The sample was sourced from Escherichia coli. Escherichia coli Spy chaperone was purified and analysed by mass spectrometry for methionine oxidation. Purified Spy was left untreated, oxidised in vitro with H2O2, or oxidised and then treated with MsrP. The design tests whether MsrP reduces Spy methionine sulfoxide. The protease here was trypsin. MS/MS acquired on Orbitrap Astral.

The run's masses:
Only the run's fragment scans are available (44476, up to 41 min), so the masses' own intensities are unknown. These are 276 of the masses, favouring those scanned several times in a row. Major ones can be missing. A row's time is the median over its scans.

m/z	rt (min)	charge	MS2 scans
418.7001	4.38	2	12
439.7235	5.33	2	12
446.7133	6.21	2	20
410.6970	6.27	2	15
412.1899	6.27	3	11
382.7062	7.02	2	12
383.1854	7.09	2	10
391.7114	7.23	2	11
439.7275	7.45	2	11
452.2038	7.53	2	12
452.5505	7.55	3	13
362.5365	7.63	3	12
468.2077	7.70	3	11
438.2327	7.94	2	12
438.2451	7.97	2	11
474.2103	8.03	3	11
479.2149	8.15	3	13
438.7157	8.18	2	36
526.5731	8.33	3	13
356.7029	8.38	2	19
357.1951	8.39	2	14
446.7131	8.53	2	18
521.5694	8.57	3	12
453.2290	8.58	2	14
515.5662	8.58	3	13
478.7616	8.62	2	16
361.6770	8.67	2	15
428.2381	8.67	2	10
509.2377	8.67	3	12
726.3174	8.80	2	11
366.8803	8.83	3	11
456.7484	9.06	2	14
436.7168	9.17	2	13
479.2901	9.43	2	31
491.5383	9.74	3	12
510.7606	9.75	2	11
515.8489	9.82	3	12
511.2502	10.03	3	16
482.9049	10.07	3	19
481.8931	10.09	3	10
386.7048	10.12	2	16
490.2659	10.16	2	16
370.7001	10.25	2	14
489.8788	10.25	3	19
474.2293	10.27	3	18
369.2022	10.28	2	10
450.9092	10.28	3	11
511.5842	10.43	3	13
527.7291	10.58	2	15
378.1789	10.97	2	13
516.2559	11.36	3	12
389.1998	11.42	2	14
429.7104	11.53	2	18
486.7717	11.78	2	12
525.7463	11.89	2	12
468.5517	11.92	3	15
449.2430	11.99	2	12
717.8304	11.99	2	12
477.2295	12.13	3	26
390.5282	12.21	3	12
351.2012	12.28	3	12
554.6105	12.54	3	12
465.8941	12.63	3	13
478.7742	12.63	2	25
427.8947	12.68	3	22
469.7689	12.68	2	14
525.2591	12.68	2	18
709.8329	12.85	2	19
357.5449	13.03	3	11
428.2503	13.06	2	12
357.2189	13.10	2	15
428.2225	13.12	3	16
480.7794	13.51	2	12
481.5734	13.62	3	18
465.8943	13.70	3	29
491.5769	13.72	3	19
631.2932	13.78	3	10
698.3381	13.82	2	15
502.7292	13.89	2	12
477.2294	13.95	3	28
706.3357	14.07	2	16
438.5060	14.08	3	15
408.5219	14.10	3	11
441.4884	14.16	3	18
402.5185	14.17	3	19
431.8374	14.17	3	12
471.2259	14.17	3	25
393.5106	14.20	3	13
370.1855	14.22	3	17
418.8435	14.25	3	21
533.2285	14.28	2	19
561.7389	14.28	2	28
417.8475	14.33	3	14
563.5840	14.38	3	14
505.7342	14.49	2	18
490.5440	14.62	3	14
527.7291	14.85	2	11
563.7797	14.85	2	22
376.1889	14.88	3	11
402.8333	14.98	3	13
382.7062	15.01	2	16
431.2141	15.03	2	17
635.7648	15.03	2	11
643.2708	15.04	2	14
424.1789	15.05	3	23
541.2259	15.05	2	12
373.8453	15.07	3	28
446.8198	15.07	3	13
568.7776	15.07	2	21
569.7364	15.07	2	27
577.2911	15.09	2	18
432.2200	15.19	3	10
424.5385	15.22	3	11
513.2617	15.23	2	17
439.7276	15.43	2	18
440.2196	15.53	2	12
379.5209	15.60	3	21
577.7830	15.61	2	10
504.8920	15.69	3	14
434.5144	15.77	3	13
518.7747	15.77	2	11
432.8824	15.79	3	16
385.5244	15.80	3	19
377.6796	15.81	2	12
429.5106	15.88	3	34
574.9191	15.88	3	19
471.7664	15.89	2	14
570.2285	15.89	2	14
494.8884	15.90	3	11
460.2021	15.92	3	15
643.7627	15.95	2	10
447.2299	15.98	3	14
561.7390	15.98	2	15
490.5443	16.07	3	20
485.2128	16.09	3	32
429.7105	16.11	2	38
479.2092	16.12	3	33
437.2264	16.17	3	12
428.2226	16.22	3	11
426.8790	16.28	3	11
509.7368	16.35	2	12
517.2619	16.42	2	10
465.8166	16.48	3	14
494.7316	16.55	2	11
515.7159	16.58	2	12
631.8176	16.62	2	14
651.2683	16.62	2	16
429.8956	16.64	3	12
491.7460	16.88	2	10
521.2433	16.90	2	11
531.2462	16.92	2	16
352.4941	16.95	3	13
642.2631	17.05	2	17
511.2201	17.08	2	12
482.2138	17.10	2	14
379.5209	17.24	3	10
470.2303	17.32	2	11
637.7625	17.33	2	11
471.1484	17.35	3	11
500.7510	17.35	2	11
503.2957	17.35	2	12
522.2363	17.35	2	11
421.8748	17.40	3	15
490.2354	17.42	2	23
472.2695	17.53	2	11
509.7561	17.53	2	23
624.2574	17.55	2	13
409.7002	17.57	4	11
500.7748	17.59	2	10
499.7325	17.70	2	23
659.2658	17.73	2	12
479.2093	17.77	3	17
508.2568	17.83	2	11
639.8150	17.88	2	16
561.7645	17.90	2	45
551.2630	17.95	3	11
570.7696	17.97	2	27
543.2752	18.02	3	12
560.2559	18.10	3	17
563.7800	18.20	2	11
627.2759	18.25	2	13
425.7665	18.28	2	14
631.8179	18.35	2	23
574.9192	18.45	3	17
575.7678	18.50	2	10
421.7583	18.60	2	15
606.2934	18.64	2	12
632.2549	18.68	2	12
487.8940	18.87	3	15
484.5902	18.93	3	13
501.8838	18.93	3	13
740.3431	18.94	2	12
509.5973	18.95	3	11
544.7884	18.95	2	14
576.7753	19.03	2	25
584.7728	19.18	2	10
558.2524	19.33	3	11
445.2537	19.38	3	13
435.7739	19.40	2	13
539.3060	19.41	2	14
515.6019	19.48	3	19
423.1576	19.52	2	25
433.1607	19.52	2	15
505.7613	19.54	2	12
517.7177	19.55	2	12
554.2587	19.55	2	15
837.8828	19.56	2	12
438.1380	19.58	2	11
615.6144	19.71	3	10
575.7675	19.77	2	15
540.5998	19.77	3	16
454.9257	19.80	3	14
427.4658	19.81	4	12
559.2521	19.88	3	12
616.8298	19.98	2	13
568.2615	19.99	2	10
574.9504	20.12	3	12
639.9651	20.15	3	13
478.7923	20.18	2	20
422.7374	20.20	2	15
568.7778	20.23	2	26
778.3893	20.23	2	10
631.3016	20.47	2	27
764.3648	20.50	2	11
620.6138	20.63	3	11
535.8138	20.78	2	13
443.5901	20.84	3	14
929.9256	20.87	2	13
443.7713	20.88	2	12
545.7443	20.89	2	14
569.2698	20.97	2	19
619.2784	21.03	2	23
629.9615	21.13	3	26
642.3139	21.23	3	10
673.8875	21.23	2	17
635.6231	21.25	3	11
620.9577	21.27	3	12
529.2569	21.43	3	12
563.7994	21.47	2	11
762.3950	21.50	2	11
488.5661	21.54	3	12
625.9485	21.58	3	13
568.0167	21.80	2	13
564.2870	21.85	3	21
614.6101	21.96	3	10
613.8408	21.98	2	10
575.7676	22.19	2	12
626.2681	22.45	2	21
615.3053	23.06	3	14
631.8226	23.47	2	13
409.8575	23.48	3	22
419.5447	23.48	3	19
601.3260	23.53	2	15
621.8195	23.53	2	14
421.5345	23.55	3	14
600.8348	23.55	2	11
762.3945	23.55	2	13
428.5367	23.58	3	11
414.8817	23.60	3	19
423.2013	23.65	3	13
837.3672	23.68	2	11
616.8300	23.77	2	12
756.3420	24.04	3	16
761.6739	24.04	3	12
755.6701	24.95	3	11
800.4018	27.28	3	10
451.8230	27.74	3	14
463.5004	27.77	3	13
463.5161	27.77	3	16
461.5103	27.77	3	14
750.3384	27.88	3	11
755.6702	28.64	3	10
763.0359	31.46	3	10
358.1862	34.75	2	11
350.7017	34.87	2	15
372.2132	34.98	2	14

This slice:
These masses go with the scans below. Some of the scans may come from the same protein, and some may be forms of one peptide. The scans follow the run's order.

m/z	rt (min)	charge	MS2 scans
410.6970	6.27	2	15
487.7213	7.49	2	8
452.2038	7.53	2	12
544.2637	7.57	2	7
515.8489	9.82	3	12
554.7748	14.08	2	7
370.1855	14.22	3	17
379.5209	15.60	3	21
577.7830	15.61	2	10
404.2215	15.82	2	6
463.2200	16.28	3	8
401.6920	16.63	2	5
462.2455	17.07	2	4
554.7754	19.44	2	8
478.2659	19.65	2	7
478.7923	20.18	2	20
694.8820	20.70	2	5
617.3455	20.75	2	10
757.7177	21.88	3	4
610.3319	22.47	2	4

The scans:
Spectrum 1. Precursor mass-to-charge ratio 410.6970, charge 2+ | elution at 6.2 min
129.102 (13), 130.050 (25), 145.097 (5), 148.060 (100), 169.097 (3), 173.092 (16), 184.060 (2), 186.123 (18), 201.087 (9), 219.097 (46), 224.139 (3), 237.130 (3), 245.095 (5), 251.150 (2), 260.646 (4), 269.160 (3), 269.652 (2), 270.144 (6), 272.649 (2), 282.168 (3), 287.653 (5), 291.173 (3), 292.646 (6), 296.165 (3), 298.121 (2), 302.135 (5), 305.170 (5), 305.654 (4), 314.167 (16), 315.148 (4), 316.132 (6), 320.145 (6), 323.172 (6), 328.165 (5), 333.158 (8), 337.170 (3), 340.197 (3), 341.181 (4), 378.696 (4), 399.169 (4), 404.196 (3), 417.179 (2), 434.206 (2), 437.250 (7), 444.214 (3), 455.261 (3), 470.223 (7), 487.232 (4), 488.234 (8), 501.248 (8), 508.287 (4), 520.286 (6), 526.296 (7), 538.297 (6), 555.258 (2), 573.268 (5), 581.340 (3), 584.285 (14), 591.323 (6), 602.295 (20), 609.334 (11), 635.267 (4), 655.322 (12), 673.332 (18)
Peak assignments: 148.060 y1, 219.097 y2, 320.145 y3, 488.234 y5, 635.267 y6, 186.123 b2, 333.158 b3, 501.248 b5, 602.295 b6, 673.332 b7, 337.170 b7(2+), 130.050 y1-H2O, 201.087 y2-H2O, 302.135 y3-H2O, 470.223 y5-H2O, 169.097 b2-NH3, 269.160 b3-CH4SO, 315.148 b3-H2O, 316.132 b3-NH3, 437.250 b5-CH4SO, 538.297 b6-CH4SO, 584.285 b6-H2O, 292.646 b6-H2O(2+), 609.334 b7-CH4SO, 655.322 b7-H2O, 328.165 b7-H2O(2+), 378.696 parent-CH4SO(2+), 145.097 int AT-CO, 173.092 int AT, 245.095 int M(ox)P, 270.144 int PAT, 341.181 int PATA, 417.179 int M(ox)PAT
Peptide: GKM(ox)PATAE, firm

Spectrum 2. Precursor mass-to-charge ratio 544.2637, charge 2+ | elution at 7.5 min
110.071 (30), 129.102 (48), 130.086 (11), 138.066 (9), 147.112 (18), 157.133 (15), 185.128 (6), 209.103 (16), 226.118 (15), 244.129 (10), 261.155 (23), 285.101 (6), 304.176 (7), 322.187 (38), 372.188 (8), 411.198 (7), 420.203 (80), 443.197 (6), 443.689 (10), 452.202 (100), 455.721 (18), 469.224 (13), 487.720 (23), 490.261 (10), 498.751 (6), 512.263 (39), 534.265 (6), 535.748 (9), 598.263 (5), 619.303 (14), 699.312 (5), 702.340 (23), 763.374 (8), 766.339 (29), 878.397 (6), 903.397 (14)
Peak assignments: 147.112 y1, 261.155 y2, 490.261 y4, 619.303 y5, 766.339 y6, 903.397 y7, 452.202 y7(2+), 487.720 y8(2+), 185.128 b2, 322.187 b3, 469.224 b4, 598.263 b5, 699.312 b6, 129.102 y1-H2O, 130.086 y1-NH3, 244.129 y2-NH3, 372.188 y3-NH3, 702.340 y6-CH4SO, 420.203 y7-CH4SO(2+), 443.197 y7-H2O(2+), 443.689 y7-NH3(2+), 455.721 y8-CH4SO(2+), 304.176 b3-H2O, 534.265 b5-CH4SO, 763.374 b7-CH4SO, 157.133 a2, 512.263 parent-CH4SO(2+), 535.748 parent-NH3(2+), 209.103 int AH, 285.101 int HM(ox), 110.071 Imm-H
Peptide: LAHM(ox)ETQNK, firm

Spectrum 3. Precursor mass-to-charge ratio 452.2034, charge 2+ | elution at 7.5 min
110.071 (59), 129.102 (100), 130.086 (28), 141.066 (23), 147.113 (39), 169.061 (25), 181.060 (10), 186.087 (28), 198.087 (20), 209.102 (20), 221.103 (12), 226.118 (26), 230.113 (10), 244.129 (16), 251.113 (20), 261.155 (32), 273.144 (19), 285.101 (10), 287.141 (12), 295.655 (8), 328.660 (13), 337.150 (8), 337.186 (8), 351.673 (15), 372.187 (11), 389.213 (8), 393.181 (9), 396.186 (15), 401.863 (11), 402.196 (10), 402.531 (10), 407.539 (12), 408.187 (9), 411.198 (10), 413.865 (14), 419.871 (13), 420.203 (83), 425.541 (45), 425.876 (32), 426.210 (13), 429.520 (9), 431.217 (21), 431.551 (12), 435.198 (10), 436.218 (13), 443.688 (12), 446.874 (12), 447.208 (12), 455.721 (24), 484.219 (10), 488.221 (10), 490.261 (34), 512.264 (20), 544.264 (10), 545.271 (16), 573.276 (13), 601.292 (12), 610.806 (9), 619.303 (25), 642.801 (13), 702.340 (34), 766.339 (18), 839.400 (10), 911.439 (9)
Against scan 2, this peptide measures about 184.12 Da lighter. The peaks in common include that scan's y1, y2, y4, y5 and y6. Moved by the same mass: that scan's b4 to 285.101 (b2 here).
Peak assignments: 147.113 y1, 261.155 y2, 389.213 y3, 490.261 y4, 619.303 y5, 766.339 y6, 285.101 b2, 129.102 y1-H2O, 130.086 y1-NH3, 244.129 y2-NH3, 372.187 y3-NH3, 601.292 y5-H2O, 702.340 y6-CH4SO, 221.103 b2-CH4SO, 420.203 parent-CH4SO(2+), 443.688 parent-NH3(2+), 110.071 Imm-H
Peptide: HM(ox)ETQNK, firm

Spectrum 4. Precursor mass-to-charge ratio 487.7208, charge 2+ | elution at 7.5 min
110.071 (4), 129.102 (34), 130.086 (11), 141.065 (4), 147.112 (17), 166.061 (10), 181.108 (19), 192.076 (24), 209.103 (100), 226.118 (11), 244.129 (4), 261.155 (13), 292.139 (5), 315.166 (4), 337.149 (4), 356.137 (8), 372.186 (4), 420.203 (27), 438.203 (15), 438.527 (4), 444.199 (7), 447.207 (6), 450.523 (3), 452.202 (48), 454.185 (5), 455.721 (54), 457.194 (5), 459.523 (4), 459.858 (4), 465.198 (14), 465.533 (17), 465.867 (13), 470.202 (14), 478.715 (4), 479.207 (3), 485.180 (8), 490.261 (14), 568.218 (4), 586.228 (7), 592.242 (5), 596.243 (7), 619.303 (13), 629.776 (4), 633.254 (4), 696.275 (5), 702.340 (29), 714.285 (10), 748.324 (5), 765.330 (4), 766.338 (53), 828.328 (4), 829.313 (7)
Relative to scan 3, the neutral mass is about 71.03 Da heavier. Shared peaks include scan 3's y1, y2, y4, y5 and y6. Shifted by that mass: that scan's b2 to 356.137 (b3 here).
Peak assignments: 147.112 y1, 261.155 y2, 490.261 y4, 619.303 y5, 766.338 y6, 452.202 y7(2+), 209.103 b2, 356.137 b3, 485.180 b4, 586.228 b5, 714.285 b6, 828.328 b7, 129.102 y1-H2O, 130.086 y1-NH3, 244.129 y2-NH3, 372.186 y3-NH3, 702.340 y6-CH4SO, 748.324 y6-H2O, 420.203 y7-CH4SO(2+), 292.139 b3-CH4SO, 568.218 b5-H2O, 696.275 b6-H2O, 181.108 a2, 455.721 parent-CH4SO(2+), 478.715 parent-H2O(2+), 479.207 parent-NH3(2+), 110.071 Imm-H
Peptide: AHM(ox)ETQNK, firm

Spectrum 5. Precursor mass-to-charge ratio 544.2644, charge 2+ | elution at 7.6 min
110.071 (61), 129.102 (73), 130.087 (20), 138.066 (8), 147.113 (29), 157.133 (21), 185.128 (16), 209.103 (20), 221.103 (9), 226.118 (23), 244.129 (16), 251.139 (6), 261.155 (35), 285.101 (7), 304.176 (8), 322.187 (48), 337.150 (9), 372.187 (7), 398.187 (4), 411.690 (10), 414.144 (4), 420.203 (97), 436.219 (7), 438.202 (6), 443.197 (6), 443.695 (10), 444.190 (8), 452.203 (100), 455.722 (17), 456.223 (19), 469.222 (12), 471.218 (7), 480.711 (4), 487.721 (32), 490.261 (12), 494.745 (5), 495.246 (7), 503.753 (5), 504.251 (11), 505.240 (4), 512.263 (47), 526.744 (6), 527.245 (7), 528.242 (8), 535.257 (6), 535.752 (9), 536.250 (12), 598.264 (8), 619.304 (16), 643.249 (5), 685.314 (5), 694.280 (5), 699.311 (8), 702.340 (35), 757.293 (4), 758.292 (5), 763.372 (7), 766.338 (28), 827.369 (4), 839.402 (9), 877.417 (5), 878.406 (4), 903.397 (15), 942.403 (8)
The same precursor as scan 2 and at about the same time. The peaks in common include that scan's y1, y2, y4, y5, y6, y7, y7(2+) and y8(2+).
Peak assignments: 147.113 y1, 261.155 y2, 490.261 y4, 619.304 y5, 766.338 y6, 903.397 y7, 452.203 y7(2+), 487.721 y8(2+), 185.128 b2, 322.187 b3, 469.222 b4, 598.264 b5, 699.311 b6, 827.369 b7, 129.102 y1-H2O, 130.087 y1-NH3, 244.129 y2-NH3, 372.187 y3-NH3, 702.340 y6-CH4SO, 839.402 y7-CH4SO, 420.203 y7-CH4SO(2+), 443.197 y7-H2O(2+), 455.722 y8-CH4SO(2+), 304.176 b3-H2O, 763.372 b7-CH4SO, 877.417 b8-CH4SO, 157.133 a2, 512.263 parent-CH4SO(2+), 535.257 parent-H2O(2+), 535.752 parent-NH3(2+), 209.103 int AH, 285.101 int HM(ox), 414.144 int HM(ox)E, 110.071 Imm-H, 456.223 y8-CH4SO(2+) 13C
Peptide: LAHM(ox)ETQNK, firm

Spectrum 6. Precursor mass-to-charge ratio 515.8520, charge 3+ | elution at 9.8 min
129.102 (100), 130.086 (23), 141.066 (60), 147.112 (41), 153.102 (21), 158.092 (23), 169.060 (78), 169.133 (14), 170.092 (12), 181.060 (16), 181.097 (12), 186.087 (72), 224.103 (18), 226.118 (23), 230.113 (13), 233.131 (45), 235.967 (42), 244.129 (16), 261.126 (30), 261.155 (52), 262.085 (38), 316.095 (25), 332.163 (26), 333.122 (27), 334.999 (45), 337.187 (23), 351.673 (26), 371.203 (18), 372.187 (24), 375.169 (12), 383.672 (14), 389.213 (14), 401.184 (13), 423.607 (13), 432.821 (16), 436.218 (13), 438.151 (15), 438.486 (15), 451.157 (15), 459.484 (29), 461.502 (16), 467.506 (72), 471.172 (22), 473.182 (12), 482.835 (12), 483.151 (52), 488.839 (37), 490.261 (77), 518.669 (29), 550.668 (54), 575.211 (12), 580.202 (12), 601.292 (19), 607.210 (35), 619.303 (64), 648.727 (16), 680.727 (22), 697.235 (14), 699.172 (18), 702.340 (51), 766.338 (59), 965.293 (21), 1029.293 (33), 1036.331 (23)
Peak assignments: nothing assigned
Peptide: unknown

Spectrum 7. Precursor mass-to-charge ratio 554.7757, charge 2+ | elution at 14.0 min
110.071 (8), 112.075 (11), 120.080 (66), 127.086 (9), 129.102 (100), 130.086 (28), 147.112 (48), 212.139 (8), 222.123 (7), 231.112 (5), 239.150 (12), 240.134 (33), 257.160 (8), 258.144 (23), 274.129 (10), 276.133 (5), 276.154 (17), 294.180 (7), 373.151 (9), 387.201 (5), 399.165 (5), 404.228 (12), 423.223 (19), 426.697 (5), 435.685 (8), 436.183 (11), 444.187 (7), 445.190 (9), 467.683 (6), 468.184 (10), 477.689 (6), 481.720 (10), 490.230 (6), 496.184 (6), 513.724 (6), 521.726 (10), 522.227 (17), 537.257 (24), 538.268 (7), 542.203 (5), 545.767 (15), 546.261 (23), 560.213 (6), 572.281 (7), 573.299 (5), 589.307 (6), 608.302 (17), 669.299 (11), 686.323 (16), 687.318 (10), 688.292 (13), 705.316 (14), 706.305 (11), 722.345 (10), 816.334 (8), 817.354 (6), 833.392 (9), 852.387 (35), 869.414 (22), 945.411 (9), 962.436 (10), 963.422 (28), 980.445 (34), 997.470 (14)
Peak assignments: 147.112 y1, 276.154 y2, 423.223 y3, 608.302 y5, 705.316 y6, 852.387 y7, 426.697 y7(2+), 980.445 y8, 257.160 b2, 404.228 b3, 572.281 b5, 686.323 b6, 833.392 b7, 962.436 b8, 481.720 b8(2+), 129.102 y1-H2O, 130.086 y1-NH3, 258.144 y2-H2O, 688.292 y6-NH3, 963.422 y8-NH3, 239.150 b2-H2O, 240.134 b2-NH3, 387.201 b3-NH3, 669.299 b6-NH3, 945.411 b8-NH3, 545.767 parent-H2O(2+), 546.261 parent-NH3(2+), 276.133 int QF, 373.151 int QFN(-nh3), 444.187 int QFN(-nh3)A, 120.080 Imm-F
Peptide: KQFN(-nh3)ANFEK, fair or KQFNAN(-nh3)FEK, speculative
The peaks do not settle the modification site.

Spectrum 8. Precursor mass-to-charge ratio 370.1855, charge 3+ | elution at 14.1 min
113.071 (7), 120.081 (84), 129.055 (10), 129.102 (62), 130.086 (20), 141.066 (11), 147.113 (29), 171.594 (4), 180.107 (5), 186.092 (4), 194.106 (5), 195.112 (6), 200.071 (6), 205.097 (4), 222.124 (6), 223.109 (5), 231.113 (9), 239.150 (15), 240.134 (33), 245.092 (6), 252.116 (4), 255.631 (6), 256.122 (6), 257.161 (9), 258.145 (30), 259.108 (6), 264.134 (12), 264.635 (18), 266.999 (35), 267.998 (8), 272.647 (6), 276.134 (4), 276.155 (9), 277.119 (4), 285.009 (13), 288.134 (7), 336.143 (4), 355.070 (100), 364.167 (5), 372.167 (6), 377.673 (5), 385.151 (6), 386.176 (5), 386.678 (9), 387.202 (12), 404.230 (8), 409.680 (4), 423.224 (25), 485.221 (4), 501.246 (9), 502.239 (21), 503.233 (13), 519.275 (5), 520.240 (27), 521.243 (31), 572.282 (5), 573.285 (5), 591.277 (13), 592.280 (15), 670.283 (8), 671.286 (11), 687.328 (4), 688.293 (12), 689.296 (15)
Peak assignments: nothing assigned
Peptide: not identified

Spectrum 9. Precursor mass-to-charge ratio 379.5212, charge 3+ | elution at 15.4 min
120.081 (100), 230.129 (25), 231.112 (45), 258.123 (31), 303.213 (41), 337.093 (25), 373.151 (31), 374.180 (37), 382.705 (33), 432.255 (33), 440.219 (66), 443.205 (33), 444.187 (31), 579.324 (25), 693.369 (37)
Peak assignments: 303.213 y2, 432.255 y3, 579.324 y4, 693.369 y5, 382.705 y6(2+), 373.151 b3, 444.187 b4, 231.112 a2, 120.081 Imm-F
Peptide: (pyro)-QFNANFEKR, firm

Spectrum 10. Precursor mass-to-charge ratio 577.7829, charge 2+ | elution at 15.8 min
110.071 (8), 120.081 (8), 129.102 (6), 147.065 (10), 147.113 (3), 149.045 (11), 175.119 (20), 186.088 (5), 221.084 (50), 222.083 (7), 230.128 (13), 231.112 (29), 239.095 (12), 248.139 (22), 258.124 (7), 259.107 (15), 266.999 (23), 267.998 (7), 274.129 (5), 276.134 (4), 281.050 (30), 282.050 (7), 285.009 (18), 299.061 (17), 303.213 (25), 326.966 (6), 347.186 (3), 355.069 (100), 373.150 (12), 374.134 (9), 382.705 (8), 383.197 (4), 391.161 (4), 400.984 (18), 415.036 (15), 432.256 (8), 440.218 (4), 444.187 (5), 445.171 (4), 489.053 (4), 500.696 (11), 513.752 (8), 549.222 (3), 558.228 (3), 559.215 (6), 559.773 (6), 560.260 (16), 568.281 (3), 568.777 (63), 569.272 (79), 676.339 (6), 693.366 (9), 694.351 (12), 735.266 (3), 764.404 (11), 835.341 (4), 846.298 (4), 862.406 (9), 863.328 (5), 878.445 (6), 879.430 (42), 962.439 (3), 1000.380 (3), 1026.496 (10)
Against scan 9, the neutral mass is about 18.01 Da heavier. Recurring here: that scan's y2, y3, y5 and y6(2+). Shifted by that mass: scan 9's b3 to 391.161.
Peak assignments: 175.119 y1, 303.213 y2, 432.256 y3, 693.366 y5, 347.186 y5(2+), 764.404 y6, 382.705 y6(2+), 879.430 y7, 440.218 y7(2+), 1026.496 y8, 513.752 y8(2+), 276.134 b2, 391.161 b3, 676.339 y5-NH3, 862.406 y7-NH3, 258.124 b2-H2O, 259.107 b2-NH3, 373.150 b3-H2O, 374.134 b3-NH3, 444.187 b4-H2O, 445.171 b4-NH3, 558.228 b5-H2O, 559.215 b5-NH3, 962.439 b8-H2O, 248.139 a2, 568.777 parent-H2O(2+), 569.272 parent-NH3(2+), 186.088 int AN, 120.081 Imm-F
Peptide: QFN(deam)ANFEKR, firm

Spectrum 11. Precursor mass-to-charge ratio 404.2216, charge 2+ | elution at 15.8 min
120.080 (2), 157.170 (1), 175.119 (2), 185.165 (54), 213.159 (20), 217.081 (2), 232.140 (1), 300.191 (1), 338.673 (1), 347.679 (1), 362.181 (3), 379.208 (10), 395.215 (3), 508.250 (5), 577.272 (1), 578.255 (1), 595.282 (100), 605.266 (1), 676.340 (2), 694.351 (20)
Peak assignments: 175.119 y1, 232.140 y2, 379.208 y3, 508.250 y4, 595.282 y5, 694.351 y6, 347.679 y6(2+), 213.159 b2, 300.191 b3, 362.181 y3-NH3, 577.272 y5-H2O, 578.255 y5-NH3, 676.340 y6-H2O, 338.673 y6-H2O(2+), 185.165 a2, 395.215 parent-H2O(2+), 217.081 int SE, 120.080 Imm-F
Peptide: IVSEFGR, firm

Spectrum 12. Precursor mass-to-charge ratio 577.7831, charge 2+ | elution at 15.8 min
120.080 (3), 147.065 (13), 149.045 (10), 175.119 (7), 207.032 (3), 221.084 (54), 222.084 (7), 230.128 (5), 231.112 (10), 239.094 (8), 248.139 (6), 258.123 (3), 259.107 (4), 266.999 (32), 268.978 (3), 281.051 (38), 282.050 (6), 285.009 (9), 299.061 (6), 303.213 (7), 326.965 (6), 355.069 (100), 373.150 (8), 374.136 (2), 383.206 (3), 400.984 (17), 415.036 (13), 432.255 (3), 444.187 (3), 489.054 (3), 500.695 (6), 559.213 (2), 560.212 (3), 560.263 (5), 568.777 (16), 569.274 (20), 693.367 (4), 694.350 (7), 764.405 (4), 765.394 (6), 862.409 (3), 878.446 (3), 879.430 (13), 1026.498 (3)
Peak assignments: 175.119 y1, 303.213 y2, 432.255 y3, 694.350 y5, 765.394 y6, 879.430 y7, 1026.498 y8, 862.409 y7-NH3, 258.123 b2-H2O, 259.107 b2-NH3, 373.150 b3-NH3, 444.187 b4-NH3, 559.213 b5-NH3, 248.139 a2, 568.777 parent-H2O(2+), 569.274 parent-NH3(2+), 120.080 Imm-F
Peptide: QFNAN(deam)FEKR, tentative or QFN(deam)ANFEKR, tentative
The peaks do not settle the modification site.

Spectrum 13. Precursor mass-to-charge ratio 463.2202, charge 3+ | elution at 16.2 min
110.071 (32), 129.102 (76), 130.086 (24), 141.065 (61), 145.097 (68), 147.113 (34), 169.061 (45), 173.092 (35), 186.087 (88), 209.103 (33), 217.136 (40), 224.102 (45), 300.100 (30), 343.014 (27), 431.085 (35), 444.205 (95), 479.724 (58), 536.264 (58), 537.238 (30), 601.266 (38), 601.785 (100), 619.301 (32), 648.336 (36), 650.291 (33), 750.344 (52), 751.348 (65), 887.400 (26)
Peak assignments: 147.113 y1, 619.301 y5, 750.344 y6, 887.400 y7, 444.205 y7(2+), 479.724 y8(2+), 536.264 y9(2+), 601.785 y10(2+), 186.087 b2, 129.102 y1-H2O, 130.086 y1-NH3, 650.291 y11-NH3(2+), 169.061 b2-NH3, 300.100 b3-NH3, 209.103 int AH, 110.071 Imm-H
Peptide: ANMLAHMETQNK, firm

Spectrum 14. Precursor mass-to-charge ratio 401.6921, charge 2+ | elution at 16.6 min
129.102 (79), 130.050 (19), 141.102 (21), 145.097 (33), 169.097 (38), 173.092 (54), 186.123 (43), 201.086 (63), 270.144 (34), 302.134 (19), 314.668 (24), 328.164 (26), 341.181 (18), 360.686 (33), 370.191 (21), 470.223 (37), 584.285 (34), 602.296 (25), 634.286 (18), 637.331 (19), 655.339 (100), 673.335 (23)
Against scan 1, the neutral mass is about 18.01 Da lighter. The peaks in common include that scan's b2, b6 and b7. Moved by the same mass: scan 1's y1 to 130.050, y2 to 201.086, y3 to 302.134, y5 to 470.223.
Peak assignments: 130.050 y1, 201.086 y2, 302.134 y3, 470.223 y5, 186.123 b2, 602.296 b6, 673.335 b7, 169.097 b2-NH3, 584.285 b6-H2O, 328.164 b7-H2O(2+), 145.097 int AT-CO, 173.092 int AT, 270.144 int PAT, 341.181 int PATA
Peptide: GKM(ox)PATAE(-h2o), good

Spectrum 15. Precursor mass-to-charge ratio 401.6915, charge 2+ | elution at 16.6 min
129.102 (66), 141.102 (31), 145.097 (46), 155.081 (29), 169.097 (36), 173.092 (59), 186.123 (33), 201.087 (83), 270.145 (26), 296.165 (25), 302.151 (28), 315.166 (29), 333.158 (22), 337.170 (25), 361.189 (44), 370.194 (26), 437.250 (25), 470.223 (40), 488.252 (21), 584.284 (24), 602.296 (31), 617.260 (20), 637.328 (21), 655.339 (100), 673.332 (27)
Same precursor as scan 14 and at about the same time. Shared peaks include scan 14's b2, b6, b7, y2 and y5.
Peak assignments: 201.087 y2, 470.223 y5, 617.260 y6, 186.123 b2, 333.158 b3, 602.296 b6, 673.332 b7, 337.170 b7(2+), 169.097 b2-NH3, 437.250 b5-CH4SO, 584.284 b6-H2O, 270.145 int PAT
Peptide: GKM(ox)PATAE(-h2o), good

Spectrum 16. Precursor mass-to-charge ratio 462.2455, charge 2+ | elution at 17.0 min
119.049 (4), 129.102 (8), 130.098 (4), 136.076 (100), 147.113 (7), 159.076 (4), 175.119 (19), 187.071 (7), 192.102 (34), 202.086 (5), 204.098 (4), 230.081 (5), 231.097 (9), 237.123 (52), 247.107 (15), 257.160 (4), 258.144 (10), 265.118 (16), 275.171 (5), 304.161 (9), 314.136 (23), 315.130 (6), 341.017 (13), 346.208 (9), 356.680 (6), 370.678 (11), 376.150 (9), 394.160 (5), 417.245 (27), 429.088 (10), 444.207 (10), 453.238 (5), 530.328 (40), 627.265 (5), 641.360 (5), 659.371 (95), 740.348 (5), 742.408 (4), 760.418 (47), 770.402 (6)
Peak assignments: 175.119 y1, 304.161 y2, 417.245 y3, 530.328 y4, 659.371 y5, 760.418 y6, 265.118 b2, 394.160 b3, 641.360 y5-H2O, 742.408 y6-H2O, 247.107 b2-H2O, 376.150 b3-H2O, 237.123 a2, 453.238 parent-H2O(2+), 231.097 int TQ(deam), 136.076 Imm-Y
Peptide: YTQ(deam)LIER, firm

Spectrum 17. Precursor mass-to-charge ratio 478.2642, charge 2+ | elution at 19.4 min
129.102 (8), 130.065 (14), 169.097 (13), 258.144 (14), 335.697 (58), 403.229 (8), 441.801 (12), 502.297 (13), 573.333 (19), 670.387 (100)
Peak assignments: 403.229 y3, 502.297 y4, 573.333 y5, 670.387 y6, 335.697 y6(2+), 258.144 a3, 169.097 int PA
Peptide: DGIPAVVER, firm

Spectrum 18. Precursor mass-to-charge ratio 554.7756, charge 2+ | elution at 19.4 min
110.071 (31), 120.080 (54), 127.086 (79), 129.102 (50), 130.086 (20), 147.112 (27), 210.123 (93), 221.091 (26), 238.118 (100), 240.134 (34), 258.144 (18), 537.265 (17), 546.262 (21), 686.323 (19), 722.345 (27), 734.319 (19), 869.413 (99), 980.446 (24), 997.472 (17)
Peak assignments: 147.112 y1, 537.265 y4, 722.345 y6, 869.413 y7, 980.446 y8, 240.134 b2, 686.323 b6, 129.102 y1-H2O, 130.086 y1-NH3, 258.144 y2-H2O, 546.262 parent-NH3(2+), 120.080 Imm-F
Peptide: KQ(-nh3)FNANFEK, fair

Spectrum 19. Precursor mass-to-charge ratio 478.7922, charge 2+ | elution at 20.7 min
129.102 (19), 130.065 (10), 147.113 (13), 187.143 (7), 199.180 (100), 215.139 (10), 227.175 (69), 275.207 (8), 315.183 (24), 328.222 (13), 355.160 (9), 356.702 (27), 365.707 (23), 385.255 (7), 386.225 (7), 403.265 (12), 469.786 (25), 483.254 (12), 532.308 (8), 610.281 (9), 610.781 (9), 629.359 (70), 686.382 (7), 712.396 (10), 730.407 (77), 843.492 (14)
Peak assignments: 147.113 y1, 275.207 y2, 403.265 y3, 532.308 y4, 629.359 y5, 315.183 y5(2+), 730.407 y6, 365.707 y6(2+), 843.492 y7, 227.175 b2, 328.222 b3, 129.102 y1-H2O, 385.255 y3-H2O, 712.396 y6-H2O, 356.702 y6-H2O(2+), 199.180 a2, 469.786 parent-H2O(2+), 187.143 int LT-CO, 215.139 int LT, 355.160 int PEQ, 483.254 int PEQK
Peptide: ILTPEQKK, firm

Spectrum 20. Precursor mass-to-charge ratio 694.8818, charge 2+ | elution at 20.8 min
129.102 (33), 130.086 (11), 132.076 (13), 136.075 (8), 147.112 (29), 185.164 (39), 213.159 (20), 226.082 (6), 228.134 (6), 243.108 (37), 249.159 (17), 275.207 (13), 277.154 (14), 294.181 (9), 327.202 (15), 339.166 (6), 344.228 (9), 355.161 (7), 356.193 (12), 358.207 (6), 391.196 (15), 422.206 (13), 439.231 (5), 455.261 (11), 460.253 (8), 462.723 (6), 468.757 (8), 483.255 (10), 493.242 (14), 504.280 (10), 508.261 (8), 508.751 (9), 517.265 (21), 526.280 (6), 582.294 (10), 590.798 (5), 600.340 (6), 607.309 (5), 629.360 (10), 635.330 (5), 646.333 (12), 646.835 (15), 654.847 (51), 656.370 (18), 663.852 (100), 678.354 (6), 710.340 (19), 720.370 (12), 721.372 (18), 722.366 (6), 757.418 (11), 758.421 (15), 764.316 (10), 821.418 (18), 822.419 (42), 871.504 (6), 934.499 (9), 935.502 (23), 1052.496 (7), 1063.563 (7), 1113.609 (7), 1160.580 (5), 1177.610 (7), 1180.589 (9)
Peak assignments: 147.112 y1, 422.206 y4, 493.242 y5, 720.370 y8, 821.418 y9, 934.499 y10, 213.159 b2, 327.202 b3, 455.261 b4, 129.102 y1-H2O, 130.086 y1-NH3, 358.207 y4-CH4SO, 656.370 y8-CH4SO, 757.418 y9-CH4SO, 185.164 a2, 228.134 int GGL, 356.193 int INQ
Peptide: VINQLTGGLAGM(ox)AK, firm

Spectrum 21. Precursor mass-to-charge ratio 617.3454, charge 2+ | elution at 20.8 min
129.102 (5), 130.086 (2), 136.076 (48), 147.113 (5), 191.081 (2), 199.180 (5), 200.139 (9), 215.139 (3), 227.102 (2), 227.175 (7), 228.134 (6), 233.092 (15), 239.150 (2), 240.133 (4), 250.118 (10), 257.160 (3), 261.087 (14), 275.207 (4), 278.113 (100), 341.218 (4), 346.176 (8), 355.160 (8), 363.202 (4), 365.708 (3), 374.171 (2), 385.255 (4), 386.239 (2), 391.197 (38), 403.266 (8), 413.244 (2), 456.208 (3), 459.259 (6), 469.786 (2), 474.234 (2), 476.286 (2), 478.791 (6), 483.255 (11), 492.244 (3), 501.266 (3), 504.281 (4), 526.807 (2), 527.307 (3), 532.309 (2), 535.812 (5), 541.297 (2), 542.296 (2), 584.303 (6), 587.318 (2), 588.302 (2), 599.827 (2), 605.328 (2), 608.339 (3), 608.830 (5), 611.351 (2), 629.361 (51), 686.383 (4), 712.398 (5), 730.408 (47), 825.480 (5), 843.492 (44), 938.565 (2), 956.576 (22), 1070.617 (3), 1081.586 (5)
Relative to scan 19, this peptide measures about 277.11 Da heavier. Recurring here: scan 19's y1, y2, y3, y4, y5, y6, y6(2+) and y7. Shifted by that mass: scan 19's b2 to 504.281 (b4 here), b3 to 605.328 (b5 here).
Peak assignments: 147.113 y1, 275.207 y2, 403.266 y3, 532.309 y4, 629.361 y5, 730.408 y6, 365.708 y6(2+), 843.492 y7, 956.576 y8, 478.791 y8(2+), 1070.617 y9, 535.812 y9(2+), 278.113 b2, 391.197 b3, 504.281 b4, 605.328 b5, 129.102 y1-H2O, 130.086 y1-NH3, 385.255 y3-H2O, 386.239 y3-NH3, 611.351 y5-H2O, 712.398 y6-H2O, 825.480 y7-H2O, 413.244 y7-H2O(2+), 938.565 y8-H2O, 469.786 y8-H2O(2+), 526.807 y9-H2O(2+), 261.087 b2-NH3, 374.171 b3-NH3, 587.318 b5-H2O, 588.302 b5-NH3, 250.118 a2, 363.202 a3, 476.286 a4, 608.339 parent-H2O(2+), 608.830 parent-NH3(2+), 199.180 int IL-CO, 200.139 int NI-CO, 215.139 int LT, 227.102 int PE, 227.175 int IL, 228.134 int NI, 257.160 int QK, 341.218 int NIL, 355.160 int PEQ, 456.208 int TPEQ, 483.255 int PEQK, 136.076 Imm-Y
Peptide: YNILTPEQKK, firm

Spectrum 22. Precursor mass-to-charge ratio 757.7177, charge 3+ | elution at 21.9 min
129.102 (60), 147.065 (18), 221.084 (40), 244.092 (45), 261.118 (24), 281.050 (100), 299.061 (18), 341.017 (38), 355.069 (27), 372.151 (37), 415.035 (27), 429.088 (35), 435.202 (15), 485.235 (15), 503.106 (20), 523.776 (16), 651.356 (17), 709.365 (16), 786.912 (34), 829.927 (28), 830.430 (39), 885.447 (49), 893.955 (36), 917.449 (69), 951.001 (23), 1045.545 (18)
Peak assignments: 435.202 y3, 917.449 y8, 1045.545 y9, 829.927 y16(2+), 893.955 y17(2+), 244.092 b3, 372.151 b4, 485.235 b5, 885.447 y17-NH3(2+), 830.430 y16(2+) 13C
Peptide: AGDQIQSGVDAAIKPGNTLPM(diox)R, tentative

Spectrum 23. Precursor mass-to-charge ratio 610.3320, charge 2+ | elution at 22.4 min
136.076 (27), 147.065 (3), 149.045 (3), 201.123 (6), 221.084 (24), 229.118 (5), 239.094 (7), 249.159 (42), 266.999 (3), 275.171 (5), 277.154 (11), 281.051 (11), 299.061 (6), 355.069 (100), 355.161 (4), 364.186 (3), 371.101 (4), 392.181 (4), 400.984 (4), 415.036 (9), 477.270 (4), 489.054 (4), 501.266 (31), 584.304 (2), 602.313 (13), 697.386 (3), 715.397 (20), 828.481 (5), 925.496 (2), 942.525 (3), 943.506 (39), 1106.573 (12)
Peak assignments: 275.171 y2, 501.266 y4, 602.313 y5, 715.397 y6, 828.481 y7, 943.506 y8, 1106.573 y9, 277.154 b2, 392.181 b3, 584.304 y5-H2O, 697.386 y6-H2O, 925.496 y8-H2O, 249.159 a2, 364.186 a3, 201.123 int N(deam)I-CO, 229.118 int N(deam)I, 355.161 int PEQ, 136.076 Imm-Y
Peptide: IYN(deam)ILTPEQK, firm

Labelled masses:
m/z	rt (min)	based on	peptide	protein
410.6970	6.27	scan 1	GKM(ox)PATAE	spy
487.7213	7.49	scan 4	AHM(ox)ETQNK	spy
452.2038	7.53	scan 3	HM(ox)ETQNK	spy
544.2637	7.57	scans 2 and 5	LAHM(ox)ETQNK	spy
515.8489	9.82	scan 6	unlabelled	-
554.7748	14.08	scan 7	KQFN(-nh3)ANFEK (uncertain)	spy, if the peptide is right
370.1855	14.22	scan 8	unlabelled	-
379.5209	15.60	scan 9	(pyro)-QFNANFEKR	spy
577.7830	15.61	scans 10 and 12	QFN(deam)ANFEKR	spy
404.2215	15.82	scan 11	IVSEFGR	rpsO
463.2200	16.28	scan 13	ANMLAHMETQNK	spy
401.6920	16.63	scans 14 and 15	GKM(ox)PATAE(-h2o)	spy
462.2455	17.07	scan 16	YTQ(deam)LIER	rpsO
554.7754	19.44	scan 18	KQ(-nh3)FNANFEK (uncertain)	spy, if the peptide is right
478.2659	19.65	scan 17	DGIPAVVER	rplB
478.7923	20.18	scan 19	ILTPEQKK	spy
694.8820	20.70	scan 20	VINQLTGGLAGM(ox)AK	lpdA
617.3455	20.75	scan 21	YNILTPEQKK	spy
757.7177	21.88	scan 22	AGDQIQSGVDAAIKPGNTLPM(diox)R (only a guess)	rplB, if the peptide is right
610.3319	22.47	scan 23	IYN(deam)ILTPEQK	spy

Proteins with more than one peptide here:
- Scans 1, 2, 3, 4, 5, 9, 10, 12, 13, 14, 15, 19, 21 and 23: 9 peptides of Periplasmic chaperone Spy (spy, P77754). These scans cover residues 114-145 and 154-161 of its 161 residues. Scans 7 and 18 may belong here too.
- Scans 11 and 16: 2 peptides of Small ribosomal subunit protein uS15 (rpsO, P0ADZ4). These scans cover residues 11-17 and 78-84 of its 89 residues.